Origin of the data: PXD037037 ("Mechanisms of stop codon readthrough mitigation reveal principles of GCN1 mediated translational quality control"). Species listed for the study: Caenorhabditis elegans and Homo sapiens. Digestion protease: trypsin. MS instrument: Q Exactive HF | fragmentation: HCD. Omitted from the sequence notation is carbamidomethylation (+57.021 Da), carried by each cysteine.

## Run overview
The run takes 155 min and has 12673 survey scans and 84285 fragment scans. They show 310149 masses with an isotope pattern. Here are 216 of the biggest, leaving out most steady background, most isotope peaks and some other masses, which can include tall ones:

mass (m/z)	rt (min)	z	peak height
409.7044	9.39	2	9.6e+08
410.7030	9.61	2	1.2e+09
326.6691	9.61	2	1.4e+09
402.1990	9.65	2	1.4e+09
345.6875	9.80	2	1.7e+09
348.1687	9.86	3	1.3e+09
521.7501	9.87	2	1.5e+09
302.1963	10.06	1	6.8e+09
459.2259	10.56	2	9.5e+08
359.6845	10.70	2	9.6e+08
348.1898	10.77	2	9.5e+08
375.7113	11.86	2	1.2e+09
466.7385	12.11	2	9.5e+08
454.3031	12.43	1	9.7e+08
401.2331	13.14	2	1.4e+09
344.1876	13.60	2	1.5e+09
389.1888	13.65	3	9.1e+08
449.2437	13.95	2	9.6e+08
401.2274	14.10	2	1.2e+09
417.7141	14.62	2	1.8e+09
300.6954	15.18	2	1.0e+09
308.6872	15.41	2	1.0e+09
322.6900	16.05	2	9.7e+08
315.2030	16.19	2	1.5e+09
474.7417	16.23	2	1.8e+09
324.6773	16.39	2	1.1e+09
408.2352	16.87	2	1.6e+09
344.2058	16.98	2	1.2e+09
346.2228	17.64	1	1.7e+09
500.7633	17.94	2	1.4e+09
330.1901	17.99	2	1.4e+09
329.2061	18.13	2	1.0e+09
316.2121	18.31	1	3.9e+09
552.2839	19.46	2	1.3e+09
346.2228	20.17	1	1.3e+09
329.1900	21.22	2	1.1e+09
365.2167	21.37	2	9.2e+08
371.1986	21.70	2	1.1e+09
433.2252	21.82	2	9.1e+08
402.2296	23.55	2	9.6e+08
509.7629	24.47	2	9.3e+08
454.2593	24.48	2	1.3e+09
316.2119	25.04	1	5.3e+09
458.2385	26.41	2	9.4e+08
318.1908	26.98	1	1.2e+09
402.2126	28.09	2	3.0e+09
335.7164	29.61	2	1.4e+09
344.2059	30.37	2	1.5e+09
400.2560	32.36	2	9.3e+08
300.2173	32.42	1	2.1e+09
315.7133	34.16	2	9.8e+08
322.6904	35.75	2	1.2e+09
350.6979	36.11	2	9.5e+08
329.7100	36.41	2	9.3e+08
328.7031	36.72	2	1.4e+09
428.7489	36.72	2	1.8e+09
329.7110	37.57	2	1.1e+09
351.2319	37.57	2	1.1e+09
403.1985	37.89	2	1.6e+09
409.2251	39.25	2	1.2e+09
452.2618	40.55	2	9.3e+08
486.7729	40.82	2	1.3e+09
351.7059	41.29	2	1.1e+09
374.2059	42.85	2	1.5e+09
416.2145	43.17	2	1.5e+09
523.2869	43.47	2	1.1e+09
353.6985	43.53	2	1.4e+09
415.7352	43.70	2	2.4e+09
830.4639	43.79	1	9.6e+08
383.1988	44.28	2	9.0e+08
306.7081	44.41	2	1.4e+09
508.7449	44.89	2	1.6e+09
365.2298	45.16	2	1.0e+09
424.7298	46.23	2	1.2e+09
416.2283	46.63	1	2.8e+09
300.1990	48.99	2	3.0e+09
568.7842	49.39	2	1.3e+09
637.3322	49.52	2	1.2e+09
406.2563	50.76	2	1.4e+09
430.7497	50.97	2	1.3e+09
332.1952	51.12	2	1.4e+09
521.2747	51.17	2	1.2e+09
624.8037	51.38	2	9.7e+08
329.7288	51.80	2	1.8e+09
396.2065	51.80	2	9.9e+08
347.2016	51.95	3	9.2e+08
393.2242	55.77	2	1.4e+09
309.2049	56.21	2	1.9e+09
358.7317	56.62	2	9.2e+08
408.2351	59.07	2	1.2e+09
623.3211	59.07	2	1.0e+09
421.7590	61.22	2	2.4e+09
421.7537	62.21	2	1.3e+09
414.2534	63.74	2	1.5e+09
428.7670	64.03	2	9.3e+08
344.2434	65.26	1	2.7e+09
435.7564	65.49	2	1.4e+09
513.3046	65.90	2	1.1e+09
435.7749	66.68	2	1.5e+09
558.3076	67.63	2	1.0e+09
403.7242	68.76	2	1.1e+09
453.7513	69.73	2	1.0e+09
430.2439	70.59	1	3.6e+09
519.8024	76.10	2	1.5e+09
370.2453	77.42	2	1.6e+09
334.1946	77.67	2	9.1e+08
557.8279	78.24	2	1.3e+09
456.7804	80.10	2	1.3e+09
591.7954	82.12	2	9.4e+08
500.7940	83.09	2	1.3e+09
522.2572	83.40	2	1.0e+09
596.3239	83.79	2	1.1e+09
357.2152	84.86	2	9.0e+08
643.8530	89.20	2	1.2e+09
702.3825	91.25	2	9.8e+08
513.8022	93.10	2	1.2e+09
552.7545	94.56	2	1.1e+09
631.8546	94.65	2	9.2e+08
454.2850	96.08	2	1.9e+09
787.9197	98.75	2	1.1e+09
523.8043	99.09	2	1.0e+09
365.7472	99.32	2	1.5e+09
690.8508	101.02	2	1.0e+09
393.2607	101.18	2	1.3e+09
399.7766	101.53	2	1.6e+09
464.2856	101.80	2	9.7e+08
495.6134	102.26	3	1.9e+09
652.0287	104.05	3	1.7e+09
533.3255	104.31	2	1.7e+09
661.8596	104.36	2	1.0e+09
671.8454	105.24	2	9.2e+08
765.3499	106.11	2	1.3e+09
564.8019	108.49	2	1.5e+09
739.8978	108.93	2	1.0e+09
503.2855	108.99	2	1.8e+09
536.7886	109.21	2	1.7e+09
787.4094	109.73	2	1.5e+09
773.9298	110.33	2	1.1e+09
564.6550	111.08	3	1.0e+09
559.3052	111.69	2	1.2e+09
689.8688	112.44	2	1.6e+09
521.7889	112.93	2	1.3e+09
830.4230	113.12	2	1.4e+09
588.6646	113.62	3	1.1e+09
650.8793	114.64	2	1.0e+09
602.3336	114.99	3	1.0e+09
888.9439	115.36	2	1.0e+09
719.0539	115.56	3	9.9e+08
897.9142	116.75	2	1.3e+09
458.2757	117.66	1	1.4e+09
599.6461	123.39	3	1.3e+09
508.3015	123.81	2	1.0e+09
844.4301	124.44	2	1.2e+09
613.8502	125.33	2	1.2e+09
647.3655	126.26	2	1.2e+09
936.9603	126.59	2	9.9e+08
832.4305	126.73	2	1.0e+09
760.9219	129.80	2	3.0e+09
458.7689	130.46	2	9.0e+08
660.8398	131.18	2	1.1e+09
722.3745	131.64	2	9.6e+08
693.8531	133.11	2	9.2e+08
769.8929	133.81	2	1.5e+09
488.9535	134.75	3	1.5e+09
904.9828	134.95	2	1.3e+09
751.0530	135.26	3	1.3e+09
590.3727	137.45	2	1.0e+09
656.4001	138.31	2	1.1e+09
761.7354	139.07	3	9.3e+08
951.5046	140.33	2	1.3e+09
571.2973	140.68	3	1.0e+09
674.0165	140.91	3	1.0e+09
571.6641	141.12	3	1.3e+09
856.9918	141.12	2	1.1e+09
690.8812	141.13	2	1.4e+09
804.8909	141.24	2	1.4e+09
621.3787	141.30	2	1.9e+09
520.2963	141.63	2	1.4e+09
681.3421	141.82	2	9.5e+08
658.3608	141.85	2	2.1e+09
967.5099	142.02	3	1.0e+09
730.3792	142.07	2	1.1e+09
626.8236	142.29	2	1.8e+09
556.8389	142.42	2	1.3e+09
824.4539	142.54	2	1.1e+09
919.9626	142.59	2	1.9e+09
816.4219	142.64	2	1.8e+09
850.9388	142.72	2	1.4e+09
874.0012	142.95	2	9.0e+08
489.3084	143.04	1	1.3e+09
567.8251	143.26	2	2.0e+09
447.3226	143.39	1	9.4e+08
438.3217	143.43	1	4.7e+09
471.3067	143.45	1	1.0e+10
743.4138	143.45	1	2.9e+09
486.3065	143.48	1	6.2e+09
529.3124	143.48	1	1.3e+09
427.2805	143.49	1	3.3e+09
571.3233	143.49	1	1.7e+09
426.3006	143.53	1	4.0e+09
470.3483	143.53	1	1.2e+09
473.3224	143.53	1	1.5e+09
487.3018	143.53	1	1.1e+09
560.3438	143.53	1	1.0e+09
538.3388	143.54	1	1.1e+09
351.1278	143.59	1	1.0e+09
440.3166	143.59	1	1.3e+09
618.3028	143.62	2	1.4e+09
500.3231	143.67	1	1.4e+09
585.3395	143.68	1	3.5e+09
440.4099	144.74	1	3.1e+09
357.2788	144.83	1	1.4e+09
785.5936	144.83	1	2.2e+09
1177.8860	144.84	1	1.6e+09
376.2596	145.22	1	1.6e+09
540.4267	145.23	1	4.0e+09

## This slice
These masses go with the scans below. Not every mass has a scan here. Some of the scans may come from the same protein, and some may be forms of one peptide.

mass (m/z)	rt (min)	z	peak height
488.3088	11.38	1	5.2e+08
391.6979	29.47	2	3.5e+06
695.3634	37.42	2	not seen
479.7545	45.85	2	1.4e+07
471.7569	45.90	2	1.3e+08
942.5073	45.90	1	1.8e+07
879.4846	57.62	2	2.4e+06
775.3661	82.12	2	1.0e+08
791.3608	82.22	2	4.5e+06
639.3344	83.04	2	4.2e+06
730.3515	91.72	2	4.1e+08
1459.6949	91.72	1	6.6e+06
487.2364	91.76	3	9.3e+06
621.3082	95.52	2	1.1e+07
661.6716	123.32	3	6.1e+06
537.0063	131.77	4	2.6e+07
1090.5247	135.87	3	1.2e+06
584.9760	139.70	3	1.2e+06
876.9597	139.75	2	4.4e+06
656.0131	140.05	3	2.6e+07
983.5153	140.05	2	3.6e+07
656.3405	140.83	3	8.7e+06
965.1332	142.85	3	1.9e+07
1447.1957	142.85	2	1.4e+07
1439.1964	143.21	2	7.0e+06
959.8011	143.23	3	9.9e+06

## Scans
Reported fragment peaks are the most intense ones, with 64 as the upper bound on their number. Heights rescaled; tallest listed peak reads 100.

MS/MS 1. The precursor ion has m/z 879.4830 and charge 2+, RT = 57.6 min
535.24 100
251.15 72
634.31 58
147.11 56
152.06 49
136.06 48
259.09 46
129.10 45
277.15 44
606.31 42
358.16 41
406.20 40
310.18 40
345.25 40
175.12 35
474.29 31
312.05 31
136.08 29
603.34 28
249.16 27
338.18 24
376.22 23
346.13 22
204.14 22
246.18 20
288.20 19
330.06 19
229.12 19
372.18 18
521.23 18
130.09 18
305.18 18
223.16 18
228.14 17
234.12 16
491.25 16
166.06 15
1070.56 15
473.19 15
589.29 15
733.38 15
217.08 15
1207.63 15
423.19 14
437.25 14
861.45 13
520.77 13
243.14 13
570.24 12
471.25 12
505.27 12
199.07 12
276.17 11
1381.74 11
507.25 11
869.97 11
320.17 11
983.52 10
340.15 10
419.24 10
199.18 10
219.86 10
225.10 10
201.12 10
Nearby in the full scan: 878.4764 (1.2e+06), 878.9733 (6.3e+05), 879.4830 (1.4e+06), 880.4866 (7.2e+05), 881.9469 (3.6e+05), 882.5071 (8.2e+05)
Matched peaks:
129.10,y1-H2O
130.09,y1-NH3
147.11,y1
204.14,y2
223.16,a2
251.15,b2
305.18,y3
320.17,b3-H2O
338.18,b3
376.22,y4
419.24,b4-H2O
437.25,b4
471.25,internal ELLD
491.25,y5
520.77,b9 2+
869.97,prec-H2O 2+
983.52,y9
1070.56,y10
1381.74,b12
Call: LHSVLHSHELLDATGK selected as M+1
Match confidence: highly likely
Alternative assignments: none
From: Centromere/kinetochore protein zw10 homolog (czw-1, Q19642)

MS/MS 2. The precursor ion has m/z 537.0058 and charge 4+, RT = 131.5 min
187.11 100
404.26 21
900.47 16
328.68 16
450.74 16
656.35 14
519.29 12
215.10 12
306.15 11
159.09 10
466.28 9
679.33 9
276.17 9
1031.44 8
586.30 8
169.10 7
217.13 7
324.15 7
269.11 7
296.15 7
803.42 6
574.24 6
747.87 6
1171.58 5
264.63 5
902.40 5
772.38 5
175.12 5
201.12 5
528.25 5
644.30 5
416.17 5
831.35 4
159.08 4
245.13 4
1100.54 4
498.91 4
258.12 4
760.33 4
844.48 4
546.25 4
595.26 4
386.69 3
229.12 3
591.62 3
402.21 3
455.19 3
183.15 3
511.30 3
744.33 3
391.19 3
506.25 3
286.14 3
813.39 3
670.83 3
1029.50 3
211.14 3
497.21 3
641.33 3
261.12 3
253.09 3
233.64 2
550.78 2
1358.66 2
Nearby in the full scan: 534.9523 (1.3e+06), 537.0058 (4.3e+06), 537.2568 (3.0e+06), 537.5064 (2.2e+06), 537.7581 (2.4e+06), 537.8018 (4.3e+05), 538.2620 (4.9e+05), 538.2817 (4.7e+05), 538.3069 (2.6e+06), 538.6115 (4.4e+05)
Matched peaks:
159.08,internal SA
159.09,imm W
187.11,a2
215.10,b2
217.13,internal PF-CO
245.13,internal PF
253.09,internal HD
258.12,internal WA
269.11,internal MH
296.15,internal HW-CO
306.15,internal SAF
324.15,internal HW
328.68,y5 2+
391.19,y10 3+
402.21,y6 2+
404.26,y3
416.17,internal FMH
450.74,y7 2+
455.19,internal MHW
497.21,internal PFHD
498.91,y12 3+
506.25,y8-H2O 2+
519.29,y4
550.78,y9 2+
586.30,y10 2+
591.62,y14 3+
644.30,y16 3+
656.35,y5
670.83,y11-NH3 2+
679.33,y11 2+
747.87,y12 2+
803.42,y6
813.39,y13 2+
900.47,y7
1029.50,y8
1100.54,y9
1171.58,y10
Call: DVSAFMHWAAEPFHDTRK
Match confidence: almost certain
Alternative assignments: none
From: Cytochrome c domain-containing protein (cyc-1, Q18853)

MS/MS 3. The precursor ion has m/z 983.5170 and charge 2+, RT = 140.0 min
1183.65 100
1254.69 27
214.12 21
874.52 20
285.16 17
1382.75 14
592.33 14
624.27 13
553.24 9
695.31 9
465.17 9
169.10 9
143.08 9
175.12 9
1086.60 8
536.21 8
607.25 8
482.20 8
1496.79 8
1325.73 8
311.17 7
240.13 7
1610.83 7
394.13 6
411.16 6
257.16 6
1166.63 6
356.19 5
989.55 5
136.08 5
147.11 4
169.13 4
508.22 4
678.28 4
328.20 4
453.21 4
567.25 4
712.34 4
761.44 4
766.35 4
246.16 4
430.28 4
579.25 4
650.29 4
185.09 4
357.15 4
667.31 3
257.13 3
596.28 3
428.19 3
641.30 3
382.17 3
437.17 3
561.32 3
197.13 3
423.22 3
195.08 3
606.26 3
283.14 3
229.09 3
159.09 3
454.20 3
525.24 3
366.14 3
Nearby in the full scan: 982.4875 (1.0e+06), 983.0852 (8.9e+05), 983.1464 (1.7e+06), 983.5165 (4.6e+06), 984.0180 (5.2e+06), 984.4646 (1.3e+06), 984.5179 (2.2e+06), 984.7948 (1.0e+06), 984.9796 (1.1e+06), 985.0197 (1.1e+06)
Matched peaks:
143.08,b2
169.10,internal AP
175.12,y1
214.12,b3
229.09,internal NN
240.13,internal AAP
246.16,y2
257.13,internal AAN
257.16,a4
285.16,b4
328.20,a5
356.19,b5
357.15,internal ANNG
423.22,internal PPDL
430.28,y4
453.21,b6-NH3
561.32,y5
567.25,b7-NH3
592.33,y11 2+
624.27,b8-NH3
641.30,b8
695.31,b9-NH3
712.34,b9
761.44,y7
766.35,b10-NH3
874.52,y8
989.55,y9
1086.60,y10
1166.63,y11-NH3
1183.65,y11
1254.69,y12
1325.73,y13
1382.75,y14
1496.79,y15
1610.83,y16
Call: AAAAANNGAAPPDLSLMALAR
Match confidence: almost certain
Alternative assignments: none
From: Cytochrome c domain-containing protein (cyc-1, Q18853)

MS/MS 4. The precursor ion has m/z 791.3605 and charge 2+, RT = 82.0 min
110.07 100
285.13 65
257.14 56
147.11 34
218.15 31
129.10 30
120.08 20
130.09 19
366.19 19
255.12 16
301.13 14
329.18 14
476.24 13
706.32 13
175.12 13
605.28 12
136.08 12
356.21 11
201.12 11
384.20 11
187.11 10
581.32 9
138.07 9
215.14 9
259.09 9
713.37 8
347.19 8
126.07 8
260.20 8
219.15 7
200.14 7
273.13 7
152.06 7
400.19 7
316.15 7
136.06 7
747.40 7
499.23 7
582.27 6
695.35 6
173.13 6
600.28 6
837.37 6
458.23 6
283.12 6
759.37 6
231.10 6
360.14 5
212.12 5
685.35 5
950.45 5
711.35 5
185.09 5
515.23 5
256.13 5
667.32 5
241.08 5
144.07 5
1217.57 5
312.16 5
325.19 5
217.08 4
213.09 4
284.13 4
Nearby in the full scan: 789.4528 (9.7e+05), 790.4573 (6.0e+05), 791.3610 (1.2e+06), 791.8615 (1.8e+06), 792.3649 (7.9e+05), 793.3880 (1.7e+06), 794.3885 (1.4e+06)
Matched peaks: no ion series assigned
Call: not identified

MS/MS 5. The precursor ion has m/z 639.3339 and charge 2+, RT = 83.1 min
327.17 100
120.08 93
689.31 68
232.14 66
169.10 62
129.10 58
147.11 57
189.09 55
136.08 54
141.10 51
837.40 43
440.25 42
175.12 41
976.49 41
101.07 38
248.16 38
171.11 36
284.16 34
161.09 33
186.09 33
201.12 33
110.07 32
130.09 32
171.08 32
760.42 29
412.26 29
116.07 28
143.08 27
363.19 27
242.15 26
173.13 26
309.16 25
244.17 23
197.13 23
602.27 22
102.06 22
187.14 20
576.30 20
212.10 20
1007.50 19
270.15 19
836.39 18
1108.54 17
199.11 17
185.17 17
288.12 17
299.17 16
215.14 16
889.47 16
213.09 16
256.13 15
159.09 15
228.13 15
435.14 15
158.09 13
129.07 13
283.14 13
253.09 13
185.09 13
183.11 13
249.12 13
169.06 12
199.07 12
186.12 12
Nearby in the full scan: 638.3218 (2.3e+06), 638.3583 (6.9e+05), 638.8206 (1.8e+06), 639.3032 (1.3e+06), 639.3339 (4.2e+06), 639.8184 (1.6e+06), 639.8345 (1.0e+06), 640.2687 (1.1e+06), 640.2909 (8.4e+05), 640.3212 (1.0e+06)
Matched peaks:
102.06,imm E
129.10,y1-H2O
130.09,y1-NH3
147.11,y1
161.09,a2
171.08,b2-H2O
189.09,b2
248.16,y2
284.16,b3-H2O
299.17,internal ALN
363.19,y3
576.30,y5
760.42,y7
889.47,y8
976.49,y9
Call: STLSEALNVDTK
Match confidence: almost certain
Alternative assignments: none
From: BSD domain-containing protein (CELE_Y97E10AR.6, Q965R9)

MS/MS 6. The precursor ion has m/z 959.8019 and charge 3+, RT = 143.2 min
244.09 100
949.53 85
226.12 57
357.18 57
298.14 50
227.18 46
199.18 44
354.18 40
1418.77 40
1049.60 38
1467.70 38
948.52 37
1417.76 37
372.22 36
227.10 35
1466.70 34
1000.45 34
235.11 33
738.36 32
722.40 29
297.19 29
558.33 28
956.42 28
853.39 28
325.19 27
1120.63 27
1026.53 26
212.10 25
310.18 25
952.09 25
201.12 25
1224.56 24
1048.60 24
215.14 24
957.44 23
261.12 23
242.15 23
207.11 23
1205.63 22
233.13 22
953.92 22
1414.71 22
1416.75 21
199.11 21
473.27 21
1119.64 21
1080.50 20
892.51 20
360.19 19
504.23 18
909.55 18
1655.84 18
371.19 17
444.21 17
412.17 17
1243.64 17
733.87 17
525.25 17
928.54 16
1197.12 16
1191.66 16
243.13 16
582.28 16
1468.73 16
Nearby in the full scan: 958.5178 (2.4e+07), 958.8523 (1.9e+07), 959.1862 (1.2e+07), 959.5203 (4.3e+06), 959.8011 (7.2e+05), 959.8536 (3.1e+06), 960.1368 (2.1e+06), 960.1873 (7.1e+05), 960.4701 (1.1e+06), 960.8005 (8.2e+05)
Matched peaks:
207.11,a2
235.11,b2
310.18,y2
733.87,y12 2+
738.36,y6
853.39,b7
1000.45,y8
1080.50,b10
1224.56,y10-NH3
1466.70,y12
1467.70,y12 M+1
Call: AYNPYFPGGIISMPQQLFDEGIEYK
Match confidence: highly likely
Alternative assignments: none
From: Cytochrome c domain-containing protein (cyc-1, Q18853)

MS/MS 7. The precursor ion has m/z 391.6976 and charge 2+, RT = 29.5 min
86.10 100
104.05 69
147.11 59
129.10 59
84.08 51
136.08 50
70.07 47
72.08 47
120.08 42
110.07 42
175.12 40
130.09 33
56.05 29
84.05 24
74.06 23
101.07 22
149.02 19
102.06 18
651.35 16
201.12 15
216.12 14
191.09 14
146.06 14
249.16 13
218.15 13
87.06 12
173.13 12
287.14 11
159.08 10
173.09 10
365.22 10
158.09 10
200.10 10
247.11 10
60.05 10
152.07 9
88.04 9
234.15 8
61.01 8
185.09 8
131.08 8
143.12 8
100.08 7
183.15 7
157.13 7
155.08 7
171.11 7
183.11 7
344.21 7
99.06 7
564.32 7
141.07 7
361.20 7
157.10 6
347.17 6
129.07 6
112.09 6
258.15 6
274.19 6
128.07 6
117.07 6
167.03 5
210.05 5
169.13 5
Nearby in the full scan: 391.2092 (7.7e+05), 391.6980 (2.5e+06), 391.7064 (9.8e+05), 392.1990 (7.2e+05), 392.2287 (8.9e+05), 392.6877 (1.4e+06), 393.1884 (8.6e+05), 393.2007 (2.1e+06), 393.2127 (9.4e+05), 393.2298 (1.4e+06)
Matched peaks:
60.05,imm S
84.05,imm Q-NH3
84.08,imm K-NH3
101.07,imm Q
104.05,imm M
120.08,imm F
129.10,y1-H2O
130.09,y1-NH3
147.11,y1
191.09,a2
201.12,y2-NH3
218.15,y2
287.14,internal SAQ
347.17,internal AQF
365.22,y3
564.32,y5
651.35,y6
Call: MSAQFAK
Match confidence: highly likely
Alternative assignments: none
From: Retinoid-inducible serine carboxypeptidase (CELE_Y32F6A.5, G5EDP0)

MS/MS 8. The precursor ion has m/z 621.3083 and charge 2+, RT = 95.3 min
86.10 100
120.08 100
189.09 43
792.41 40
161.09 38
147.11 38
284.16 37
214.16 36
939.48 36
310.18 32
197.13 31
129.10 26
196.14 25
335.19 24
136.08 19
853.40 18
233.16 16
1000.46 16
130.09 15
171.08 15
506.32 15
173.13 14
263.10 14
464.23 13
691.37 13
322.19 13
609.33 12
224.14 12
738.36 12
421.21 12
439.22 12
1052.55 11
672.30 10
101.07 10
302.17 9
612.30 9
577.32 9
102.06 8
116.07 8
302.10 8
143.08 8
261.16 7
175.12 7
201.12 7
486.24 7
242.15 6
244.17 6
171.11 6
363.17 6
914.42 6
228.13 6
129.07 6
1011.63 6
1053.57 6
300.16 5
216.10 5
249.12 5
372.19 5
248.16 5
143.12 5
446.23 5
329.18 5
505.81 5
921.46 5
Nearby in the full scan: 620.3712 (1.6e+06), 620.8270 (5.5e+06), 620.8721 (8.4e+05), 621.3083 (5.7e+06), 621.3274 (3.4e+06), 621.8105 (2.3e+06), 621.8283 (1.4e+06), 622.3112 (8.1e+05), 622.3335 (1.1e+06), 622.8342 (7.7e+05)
Relative to scan 6, this peptide measures about 1635.78 Da lighter. Recurring here: that scan's y2, y6 and y8.
Matched peaks:
86.10,imm L/I
101.07,a1
102.06,imm E
120.08,imm F
129.10,y1-H2O
130.09,y1-NH3
136.08,imm Y
143.12,internal GI-CO
147.11,y1
171.11,internal GI
214.16,a2
224.14,b2-H2O
233.16,internal LF-CO
242.15,b2
261.16,internal LF
263.10,internal FD
300.16,internal EGI
302.10,internal DEG
310.18,y2
372.19,b3-NH3
421.21,y3-H2O
439.22,y3
486.24,b4-H2O
609.33,y5
612.30,prec-H2O 2+
672.30,b6-H2O
738.36,y6
853.40,y7
914.42,b8-H2O
1000.46,y8
Call: QLFDEGIEYK
Match confidence: almost certain
Alternative assignments: none
From: Cytochrome c domain-containing protein (cyc-1, Q18853)

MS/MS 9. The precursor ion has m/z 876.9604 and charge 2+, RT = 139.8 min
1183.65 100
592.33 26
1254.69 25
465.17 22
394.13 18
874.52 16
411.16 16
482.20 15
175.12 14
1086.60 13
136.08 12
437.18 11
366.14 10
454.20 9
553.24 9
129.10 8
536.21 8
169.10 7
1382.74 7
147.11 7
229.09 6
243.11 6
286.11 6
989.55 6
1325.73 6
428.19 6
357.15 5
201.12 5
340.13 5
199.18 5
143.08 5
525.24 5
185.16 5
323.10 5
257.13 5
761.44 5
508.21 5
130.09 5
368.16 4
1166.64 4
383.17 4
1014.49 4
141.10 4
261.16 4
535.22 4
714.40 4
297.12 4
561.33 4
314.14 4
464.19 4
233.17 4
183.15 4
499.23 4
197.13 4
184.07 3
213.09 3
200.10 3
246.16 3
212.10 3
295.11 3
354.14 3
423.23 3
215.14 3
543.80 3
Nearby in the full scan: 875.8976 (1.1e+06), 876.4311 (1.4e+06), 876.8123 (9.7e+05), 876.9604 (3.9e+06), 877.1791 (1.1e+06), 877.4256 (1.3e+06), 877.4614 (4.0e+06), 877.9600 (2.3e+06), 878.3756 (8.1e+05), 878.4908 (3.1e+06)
Against scan 3, the neutral mass is about 213.11 Da lighter. Shared peaks include that scan's y8, y9, y10, y11, y11 2+, y12, y13 and y14. Shifted by that mass: that scan's b8 to 428.19 (b5 here), b9 to 499.23 (b6 here).
Matched peaks:
141.10,internal AP-CO
143.08,b2
169.10,internal AP
175.12,y1
200.10,internal GAA
201.12,internal LS
213.09,internal PD
229.09,internal NN
243.11,internal NGA
246.16,y2
257.13,b3
286.11,internal NNG
411.16,b5-NH3
423.23,internal PPDL
428.19,b5
482.20,b6-NH3
499.23,b6
543.80,y10 2+
553.24,b7-NH3
592.33,y11 2+
761.44,y7
874.52,y8
989.55,y9
1086.60,y10
1183.65,y11
1254.69,y12
1325.73,y13
1382.74,y14
Call: AANNGAAPPDLSLMALAR
Match confidence: almost certain
Alternative assignments: none
From: Cytochrome c domain-containing protein (cyc-1, Q18853)

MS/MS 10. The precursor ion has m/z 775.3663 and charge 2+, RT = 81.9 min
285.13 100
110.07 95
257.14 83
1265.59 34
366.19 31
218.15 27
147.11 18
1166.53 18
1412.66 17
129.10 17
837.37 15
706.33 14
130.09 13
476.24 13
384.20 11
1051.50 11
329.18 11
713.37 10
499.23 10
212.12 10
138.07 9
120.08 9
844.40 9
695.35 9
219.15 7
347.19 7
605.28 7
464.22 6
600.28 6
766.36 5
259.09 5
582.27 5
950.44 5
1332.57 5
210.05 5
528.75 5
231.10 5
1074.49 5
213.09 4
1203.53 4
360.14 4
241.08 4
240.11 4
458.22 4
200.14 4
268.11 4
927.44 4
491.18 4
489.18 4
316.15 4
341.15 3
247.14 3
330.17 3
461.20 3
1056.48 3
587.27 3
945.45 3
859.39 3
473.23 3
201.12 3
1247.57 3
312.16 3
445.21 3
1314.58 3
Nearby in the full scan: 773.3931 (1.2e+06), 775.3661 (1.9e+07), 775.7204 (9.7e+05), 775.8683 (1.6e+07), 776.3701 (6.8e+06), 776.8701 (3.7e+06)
Matched peaks:
110.07,imm H
120.08,imm F
129.10,y1-H2O
130.09,y1-NH3
147.11,y1
200.14,y2-H2O
201.12,y2-NH3
213.09,internal TE-H2O
218.15,y2
219.15,internal FV-CO
231.10,internal TE
241.08,internal EE-H2O
247.14,internal FV
257.14,a2
259.09,internal EE
285.13,b2
316.15,internal VDT
329.18,y3-H2O
330.17,y3-NH3
347.19,y3
360.14,internal TEE
366.19,b3-H2O
384.20,b3
458.22,y4-H2O
461.20,internal DTIM
464.22,b8-H2O 2+
473.23,b8 2+
476.24,y4
489.18,internal TEEE
491.18,internal MTEE
499.23,b4
528.75,b9-H2O 2+
582.27,b5-H2O
587.27,y5-H2O
600.28,b5
605.28,y5
695.35,b6-H2O
706.33,y6
713.37,b6
766.36,prec-H2O 2+
837.37,y7
844.40,b7
927.44,b8-H2O
945.45,b8
1051.50,y9
1056.48,b9-H2O
1074.49,b9
1166.53,y10
1203.53,b10
1247.57,y11-H2O
1265.59,y11
1314.58,b11-H2O
1332.57,b11
1412.66,y12
Call: HFVDTIMTEEEAK
Match confidence: almost certain
Alternative assignments: none
From: Cytochrome c domain-containing protein (cyc-1, Q18853)

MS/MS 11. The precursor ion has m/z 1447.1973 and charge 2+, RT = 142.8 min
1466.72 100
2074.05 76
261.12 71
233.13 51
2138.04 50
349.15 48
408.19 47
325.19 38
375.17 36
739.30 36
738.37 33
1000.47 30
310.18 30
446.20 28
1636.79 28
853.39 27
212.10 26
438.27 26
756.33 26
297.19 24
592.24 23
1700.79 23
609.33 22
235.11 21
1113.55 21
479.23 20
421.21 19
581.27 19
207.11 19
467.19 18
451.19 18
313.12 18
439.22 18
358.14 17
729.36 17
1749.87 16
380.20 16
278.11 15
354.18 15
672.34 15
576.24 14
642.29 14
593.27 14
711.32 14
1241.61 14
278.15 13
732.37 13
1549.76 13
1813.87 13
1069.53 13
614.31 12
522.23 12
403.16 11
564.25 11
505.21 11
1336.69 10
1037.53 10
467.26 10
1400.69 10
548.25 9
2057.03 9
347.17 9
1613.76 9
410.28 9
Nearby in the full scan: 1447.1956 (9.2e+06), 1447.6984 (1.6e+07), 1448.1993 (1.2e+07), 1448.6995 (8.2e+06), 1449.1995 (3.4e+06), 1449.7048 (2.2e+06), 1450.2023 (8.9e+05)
Against scan 6, the neutral mass is about 16.00 Da heavier. The peaks in common include scan 6's b2, b7, y2, y6, y8 and y12.
Matched peaks:
207.11,a2
212.10,internal NP
233.13,internal PY-CO
235.11,b2
261.12,internal PY
278.11,internal YN
310.18,y2
325.19,internal PGGI
349.15,b3
354.18,internal PQQ
375.17,internal YNP
408.19,internal PYF
421.21,y3-H2O
438.27,internal PGGII
439.22,y3
446.20,b4
467.26,internal PQQL
522.23,internal NPYF
592.24,b5-NH3
609.33,y5
729.36,internal PQQLFD
738.37,y6
739.30,b6-NH3
756.33,b6
853.39,b7
1000.47,y8
1037.53,y19-CH4SO 2+
1069.53,y19 2+
1113.55,y9
1241.61,y10
1466.72,y12
1549.76,y13-CH4SO
1613.76,y13
1636.79,y14-CH4SO
1700.79,y14
1749.87,y15-CH4SO
1813.87,y15
2074.05,y19-CH4SO
2138.04,y19
Call: AYNPYFPGGIISM[Oxidation]PQQLFDEGIEYK
Match confidence: almost certain
Alternative assignments: none
From: Cytochrome c domain-containing protein (cyc-1, Q18853)

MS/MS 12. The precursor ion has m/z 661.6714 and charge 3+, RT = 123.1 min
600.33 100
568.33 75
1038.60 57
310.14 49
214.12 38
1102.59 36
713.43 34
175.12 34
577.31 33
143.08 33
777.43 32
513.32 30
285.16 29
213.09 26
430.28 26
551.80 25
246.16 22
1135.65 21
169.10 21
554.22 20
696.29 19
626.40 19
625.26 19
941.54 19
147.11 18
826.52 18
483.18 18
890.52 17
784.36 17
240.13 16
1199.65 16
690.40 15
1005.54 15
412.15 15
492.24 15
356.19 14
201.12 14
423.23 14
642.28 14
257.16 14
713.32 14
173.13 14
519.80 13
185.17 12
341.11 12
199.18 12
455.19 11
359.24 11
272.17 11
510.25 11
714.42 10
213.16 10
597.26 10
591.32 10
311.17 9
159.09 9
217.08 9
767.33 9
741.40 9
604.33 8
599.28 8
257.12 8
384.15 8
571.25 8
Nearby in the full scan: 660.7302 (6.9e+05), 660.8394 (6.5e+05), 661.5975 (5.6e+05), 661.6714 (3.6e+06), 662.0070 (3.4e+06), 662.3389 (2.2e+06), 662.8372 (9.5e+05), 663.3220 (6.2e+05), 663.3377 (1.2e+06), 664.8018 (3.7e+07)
Against scan 3, the neutral mass is about 16.97 Da heavier. The peaks in common include that scan's b2, b3, b4, b5, y1, y2 and y4.
Matched peaks:
143.08,b2
169.10,internal AP
173.13,internal LS-CO
175.12,y1
201.12,internal LS
213.09,internal PD
214.12,b3
240.13,internal AAP
246.16,y2
257.12,internal AAN
257.16,a4
285.16,b4
310.14,internal PPD
356.19,b5
359.24,y3
423.23,internal PPDL
430.28,y4
510.25,internal PPDLS
513.32,y5-CH4SO
519.80,y10-CH4SO 2+
551.80,y10 2+
568.33,y11-CH4SO 2+
577.31,y5
591.32,y11-H2O 2+
600.33,y11 2+
625.26,b8-NH3
626.40,y6-CH4SO
642.28,b8
690.40,y6
696.29,b9-NH3
713.32,b9
713.43,y7-CH4SO
767.33,b10-NH3
777.43,y7
784.36,b10
826.52,y8-CH4SO
890.52,y8
941.54,y9-CH4SO
1005.54,y9
1038.60,y10-CH4SO
1102.59,y10
1135.65,y11-CH4SO
1199.65,y11
Call: AAAAANN[Deamidated]GAAPPDLSLM[Oxidation]ALAR
Match confidence: more likely than not
Alternative assignments: AAAAAN[Deamidated]NGAAPPDLSLM[Oxidation]ALAR (less likely)
These differ only in where the modification sits.
From: Cytochrome c domain-containing protein (cyc-1, Q18853)

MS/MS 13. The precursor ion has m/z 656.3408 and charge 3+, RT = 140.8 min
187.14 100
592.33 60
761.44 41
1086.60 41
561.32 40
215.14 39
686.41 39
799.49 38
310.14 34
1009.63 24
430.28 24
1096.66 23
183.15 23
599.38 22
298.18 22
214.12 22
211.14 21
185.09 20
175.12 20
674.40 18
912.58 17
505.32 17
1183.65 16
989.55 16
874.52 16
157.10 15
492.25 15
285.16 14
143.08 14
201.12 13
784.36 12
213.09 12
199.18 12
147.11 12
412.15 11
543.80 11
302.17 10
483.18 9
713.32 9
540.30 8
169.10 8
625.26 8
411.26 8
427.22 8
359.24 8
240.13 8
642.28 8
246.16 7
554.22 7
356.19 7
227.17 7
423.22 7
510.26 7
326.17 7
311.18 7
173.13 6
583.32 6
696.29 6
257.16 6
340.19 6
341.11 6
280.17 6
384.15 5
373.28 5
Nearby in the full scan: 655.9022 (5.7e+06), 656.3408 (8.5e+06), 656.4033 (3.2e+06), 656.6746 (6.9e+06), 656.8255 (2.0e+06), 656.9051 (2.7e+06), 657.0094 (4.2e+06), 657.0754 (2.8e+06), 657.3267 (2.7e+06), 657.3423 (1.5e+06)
Against scan 3, the neutral mass is about 0.98 Da heavier. Recurring here: scan 3's y4, y5, y7, y8, y9, y10, y11 and y11 2+. Shifted by that mass: scan 3's b8 to 642.28, b9 to 713.32.
Matched peaks:
143.08,b2
175.12,y1
214.12,b3
240.13,internal AAP
246.16,y2
257.16,a4
285.16,b4
310.14,internal PPD
326.17,internal PDL
356.19,b5
359.24,y3
423.22,internal PPDL
430.28,y4
510.26,internal PPDLS
543.80,y10 2+
561.32,y5
583.32,y11-H2O 2+
592.33,y11 2+
625.26,b8-NH3
642.28,b8
674.40,y6
696.29,b9-NH3
713.32,b9
761.44,y7
784.36,b10
874.52,y8
989.55,y9
1086.60,y10
1183.65,y11
Call: AAAAANN[Deamidated]GAAPPDLSLMALAR
Match confidence: more likely than not
Alternative assignments: AAAAAN[Deamidated]NGAAPPDLSLMALAR (less likely)
These differ only in where the modification sits.
From: Cytochrome c domain-containing protein (cyc-1, Q18853)

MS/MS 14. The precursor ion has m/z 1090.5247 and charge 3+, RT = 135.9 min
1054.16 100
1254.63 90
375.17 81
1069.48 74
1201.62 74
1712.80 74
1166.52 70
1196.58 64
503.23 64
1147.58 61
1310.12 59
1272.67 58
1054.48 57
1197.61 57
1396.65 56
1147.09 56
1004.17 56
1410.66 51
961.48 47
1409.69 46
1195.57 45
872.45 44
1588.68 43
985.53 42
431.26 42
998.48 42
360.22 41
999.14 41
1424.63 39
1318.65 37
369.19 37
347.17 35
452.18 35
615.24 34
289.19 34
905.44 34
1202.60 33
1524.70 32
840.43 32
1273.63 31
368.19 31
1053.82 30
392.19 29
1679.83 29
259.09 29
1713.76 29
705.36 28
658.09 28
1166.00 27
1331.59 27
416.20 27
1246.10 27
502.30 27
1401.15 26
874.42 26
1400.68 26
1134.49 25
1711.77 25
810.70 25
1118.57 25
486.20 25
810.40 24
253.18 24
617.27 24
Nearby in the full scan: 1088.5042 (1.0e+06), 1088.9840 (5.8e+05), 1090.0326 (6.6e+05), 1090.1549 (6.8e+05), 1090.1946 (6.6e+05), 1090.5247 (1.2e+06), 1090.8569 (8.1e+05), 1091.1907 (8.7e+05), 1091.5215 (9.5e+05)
Matched peaks:
259.09,b2
289.19,y3
360.22,y4
375.17,internal PNY
431.26,y5
452.18,b4-H2O
502.30,y6
503.23,internal PNYQ
615.24,b5-H2O
617.27,internal PNYQN
705.36,y15 2+
840.43,y18 2+
872.45,y10
961.48,y20 2+
985.53,y11
1069.48,b20-NH3 2+
1118.57,y23 2+
1147.09,y24 2+
1197.61,y25 2+
1201.62,y13
1246.10,y26-NH3 2+
1254.63,y26 2+
1272.67,y14
1310.12,y27-NH3 2+
1318.65,y27 2+
1409.69,y15
1410.66,b27-H2O 2+
1679.83,y18
1713.76,b16-H2O
Call: EEPNYQNTGTNVIEAAQHASELGNQAAAAAAK selected as M+1
Match confidence: almost certain
Alternative assignments: none
From: Ground-like domain-containing protein (grl-7, O18015)

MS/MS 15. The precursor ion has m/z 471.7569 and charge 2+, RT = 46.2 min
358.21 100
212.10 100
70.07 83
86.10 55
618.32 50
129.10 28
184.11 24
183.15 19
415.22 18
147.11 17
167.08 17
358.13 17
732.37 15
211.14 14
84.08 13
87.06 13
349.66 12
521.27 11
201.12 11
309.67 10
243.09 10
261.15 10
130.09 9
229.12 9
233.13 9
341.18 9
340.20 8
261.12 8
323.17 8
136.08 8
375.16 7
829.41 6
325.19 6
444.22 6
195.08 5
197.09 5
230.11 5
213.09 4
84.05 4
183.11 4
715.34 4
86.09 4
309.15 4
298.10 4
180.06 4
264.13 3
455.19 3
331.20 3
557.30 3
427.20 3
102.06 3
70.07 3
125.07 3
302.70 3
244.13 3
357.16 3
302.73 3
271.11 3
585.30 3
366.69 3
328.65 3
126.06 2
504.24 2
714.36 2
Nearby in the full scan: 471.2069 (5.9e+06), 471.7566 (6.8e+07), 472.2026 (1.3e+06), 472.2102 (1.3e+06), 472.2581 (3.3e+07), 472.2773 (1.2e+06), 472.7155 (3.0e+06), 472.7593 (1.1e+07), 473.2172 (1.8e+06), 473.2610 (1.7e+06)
Matched peaks:
70.07,imm P
84.08,imm K-NH3
86.10,imm L/I
87.06,imm N
129.10,y1-H2O
130.09,y1-NH3
136.08,imm Y
147.11,y1
183.15,a2
184.11,internal PN-CO
211.14,b2
212.10,internal PN
233.13,internal PY-CO
244.13,y2-NH3
261.12,internal PY
261.15,y2
309.15,internal PNP
309.67,y5 2+
325.19,b3
340.20,y3-H2O
341.18,y3-NH3
358.21,y3
366.69,y6 2+
375.16,internal NPY
415.22,y7 2+
504.24,y4-NH3
521.27,y4
557.30,a5
585.30,b5
618.32,y5
715.34,y6-NH3
732.37,y6
829.41,y7
Call: LPNPYPNK
Match confidence: almost certain
Alternative assignments: none
From: Cytochrome c domain-containing protein (cyc-1, Q18853)

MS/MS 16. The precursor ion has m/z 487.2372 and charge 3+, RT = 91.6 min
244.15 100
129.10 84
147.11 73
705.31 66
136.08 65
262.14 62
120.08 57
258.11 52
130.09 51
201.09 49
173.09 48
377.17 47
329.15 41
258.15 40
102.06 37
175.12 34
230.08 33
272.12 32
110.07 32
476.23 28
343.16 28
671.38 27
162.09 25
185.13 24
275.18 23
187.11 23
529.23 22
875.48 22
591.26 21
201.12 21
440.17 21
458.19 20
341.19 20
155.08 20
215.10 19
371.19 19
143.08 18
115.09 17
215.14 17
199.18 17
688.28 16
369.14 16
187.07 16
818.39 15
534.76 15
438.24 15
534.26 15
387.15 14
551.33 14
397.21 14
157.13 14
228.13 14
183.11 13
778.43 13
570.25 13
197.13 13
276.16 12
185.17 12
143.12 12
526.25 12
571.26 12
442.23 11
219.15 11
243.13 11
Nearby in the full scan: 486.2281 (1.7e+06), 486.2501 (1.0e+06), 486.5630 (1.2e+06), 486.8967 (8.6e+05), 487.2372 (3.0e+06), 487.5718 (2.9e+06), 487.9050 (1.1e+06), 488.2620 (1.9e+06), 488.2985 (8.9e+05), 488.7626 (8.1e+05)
Matched peaks:
102.06,imm E
129.10,y1-H2O
130.09,y1-NH3
147.11,y1
173.09,a2
201.09,b2
258.11,internal AAD
262.14,y2
272.12,b3
329.15,internal NDV
343.16,b4
371.19,internal ADAL
377.17,y3
387.15,internal EAAD
440.17,b5-H2O
442.23,internal INDV
458.19,b5
476.23,y4
529.23,b6
591.26,y5
688.28,y6-NH3
705.31,y6
818.39,y7
Call: AEAADALINDVDDK
Match confidence: almost certain
Alternative assignments: none
From: Cytochrome c domain-containing protein (cyc-1, Q18853)

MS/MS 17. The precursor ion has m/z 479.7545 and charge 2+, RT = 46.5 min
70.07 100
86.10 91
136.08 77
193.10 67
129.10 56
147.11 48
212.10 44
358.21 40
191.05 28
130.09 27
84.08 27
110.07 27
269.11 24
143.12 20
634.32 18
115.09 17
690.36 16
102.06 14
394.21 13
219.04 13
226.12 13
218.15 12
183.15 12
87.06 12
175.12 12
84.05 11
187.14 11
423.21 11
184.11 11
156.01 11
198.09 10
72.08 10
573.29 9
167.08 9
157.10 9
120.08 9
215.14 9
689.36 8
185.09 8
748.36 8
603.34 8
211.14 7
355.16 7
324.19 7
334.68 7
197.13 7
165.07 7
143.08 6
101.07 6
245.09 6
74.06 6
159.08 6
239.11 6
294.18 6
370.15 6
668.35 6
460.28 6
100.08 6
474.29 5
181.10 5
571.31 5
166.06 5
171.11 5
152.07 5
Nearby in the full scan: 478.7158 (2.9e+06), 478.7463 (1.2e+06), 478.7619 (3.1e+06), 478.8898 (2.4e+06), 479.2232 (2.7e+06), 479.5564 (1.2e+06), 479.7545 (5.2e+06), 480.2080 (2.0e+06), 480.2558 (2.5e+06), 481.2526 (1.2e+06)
Compared with scan 15, this peptide measures about 16.00 Da heavier. Shared peaks include that scan's b2, y1 and y3. Moved by the same mass, divided by the ion's charge: that scan's y5 to 634.32, y6 to 748.36, y7 2+ to 423.21.
Matched peaks:
70.07,imm P
84.08,imm K-NH3
86.10,imm L/I
87.06,imm N
129.10,y1-H2O
130.09,y1-NH3
136.08,imm Y
147.11,y1
183.15,a2
211.14,b2
358.21,y3
423.21,y7 2+
634.32,y5
748.36,y6
Call: LPNP[Oxidation]YPNK
Match confidence: more likely than not
Alternative assignments: none
From: Cytochrome c domain-containing protein (cyc-1, Q18853), if the peptide is right

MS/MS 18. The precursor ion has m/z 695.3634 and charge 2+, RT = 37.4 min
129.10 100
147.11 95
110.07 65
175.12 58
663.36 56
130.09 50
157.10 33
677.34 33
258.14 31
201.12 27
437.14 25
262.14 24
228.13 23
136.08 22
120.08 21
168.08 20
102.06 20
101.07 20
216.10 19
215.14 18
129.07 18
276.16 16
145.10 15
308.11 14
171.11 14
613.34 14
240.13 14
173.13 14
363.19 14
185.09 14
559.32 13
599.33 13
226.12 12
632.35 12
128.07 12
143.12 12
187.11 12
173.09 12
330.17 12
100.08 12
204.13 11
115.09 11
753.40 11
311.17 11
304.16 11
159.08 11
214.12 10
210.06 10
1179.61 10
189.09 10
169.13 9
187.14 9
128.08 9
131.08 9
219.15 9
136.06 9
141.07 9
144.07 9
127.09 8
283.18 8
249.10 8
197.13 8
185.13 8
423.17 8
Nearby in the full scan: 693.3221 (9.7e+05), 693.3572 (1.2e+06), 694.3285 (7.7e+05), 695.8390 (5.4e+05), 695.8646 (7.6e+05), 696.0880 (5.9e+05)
Matched peaks:
101.07,a2
129.07,b2
129.10,y1-H2O
130.09,y1-NH3
147.11,y1
216.10,b3
262.14,y2
311.17,b4-H2O
363.19,y3
613.34,b6
663.36,prec-CH4SO 2+
1179.61,b12-CH4SO
Call: GASIQRPGM[Oxidation]LTDK
Match confidence: almost certain
Alternative assignments: none
From: Cytochrome c domain-containing protein (cyc-1, Q18853)

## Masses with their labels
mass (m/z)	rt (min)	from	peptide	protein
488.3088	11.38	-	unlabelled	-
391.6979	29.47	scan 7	MSAQFAK	Retinoid-inducible serine carboxypeptidase (G5EDP0)
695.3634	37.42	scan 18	GASIQRPGM[Oxidation]LTDK	cyc-1
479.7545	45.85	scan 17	LPNP[Oxidation]YPNK (uncertain)	cyc-1, if the peptide is right
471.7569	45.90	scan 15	LPNPYPNK	cyc-1
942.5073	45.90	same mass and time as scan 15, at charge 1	LPNPYPNK	cyc-1
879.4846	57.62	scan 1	LHSVLHSHELLDATGK selected as M+1	czw-1
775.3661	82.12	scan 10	HFVDTIMTEEEAK	cyc-1
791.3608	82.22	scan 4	unlabelled	-
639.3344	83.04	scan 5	STLSEALNVDTK	BSD domain-containing protein (Q965R9)
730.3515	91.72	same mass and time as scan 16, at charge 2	AEAADALINDVDDK	cyc-1
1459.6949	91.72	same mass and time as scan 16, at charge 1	AEAADALINDVDDK	cyc-1
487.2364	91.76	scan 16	AEAADALINDVDDK	cyc-1
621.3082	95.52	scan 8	QLFDEGIEYK	cyc-1
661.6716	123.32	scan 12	AAAAANN[Deamidated]GAAPPDLSLM[Oxidation]ALAR (site uncertain)	cyc-1
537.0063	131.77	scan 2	DVSAFMHWAAEPFHDTRK	cyc-1
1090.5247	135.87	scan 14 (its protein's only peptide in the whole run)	EEPNYQNTGTNVIEAAQHASELGNQAAAAAAK selected as M+1	grl-7 (rests on one peptide)
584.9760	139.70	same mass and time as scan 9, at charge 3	AANNGAAPPDLSLMALAR	cyc-1
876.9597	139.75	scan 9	AANNGAAPPDLSLMALAR	cyc-1
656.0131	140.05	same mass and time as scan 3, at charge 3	AAAAANNGAAPPDLSLMALAR	cyc-1
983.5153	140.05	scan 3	AAAAANNGAAPPDLSLMALAR	cyc-1
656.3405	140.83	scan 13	AAAAANN[Deamidated]GAAPPDLSLMALAR (site uncertain)	cyc-1
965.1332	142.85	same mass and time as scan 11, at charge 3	AYNPYFPGGIISM[Oxidation]PQQLFDEGIEYK	cyc-1
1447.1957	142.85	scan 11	AYNPYFPGGIISM[Oxidation]PQQLFDEGIEYK	cyc-1
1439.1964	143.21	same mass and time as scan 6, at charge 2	AYNPYFPGGIISMPQQLFDEGIEYK	cyc-1
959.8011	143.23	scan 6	AYNPYFPGGIISMPQQLFDEGIEYK	cyc-1

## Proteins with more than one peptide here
- Scans 2, 3, 6, 8, 9, 10, 11, 12, 13, 15, 16 and 18: 9 peptides of Cytochrome c domain-containing protein (cyc-1, Q18853). These scans cover residues 87-134, 136-156, 184-208 and 221-238 of its 285 residues. Scan 17 may belong here too.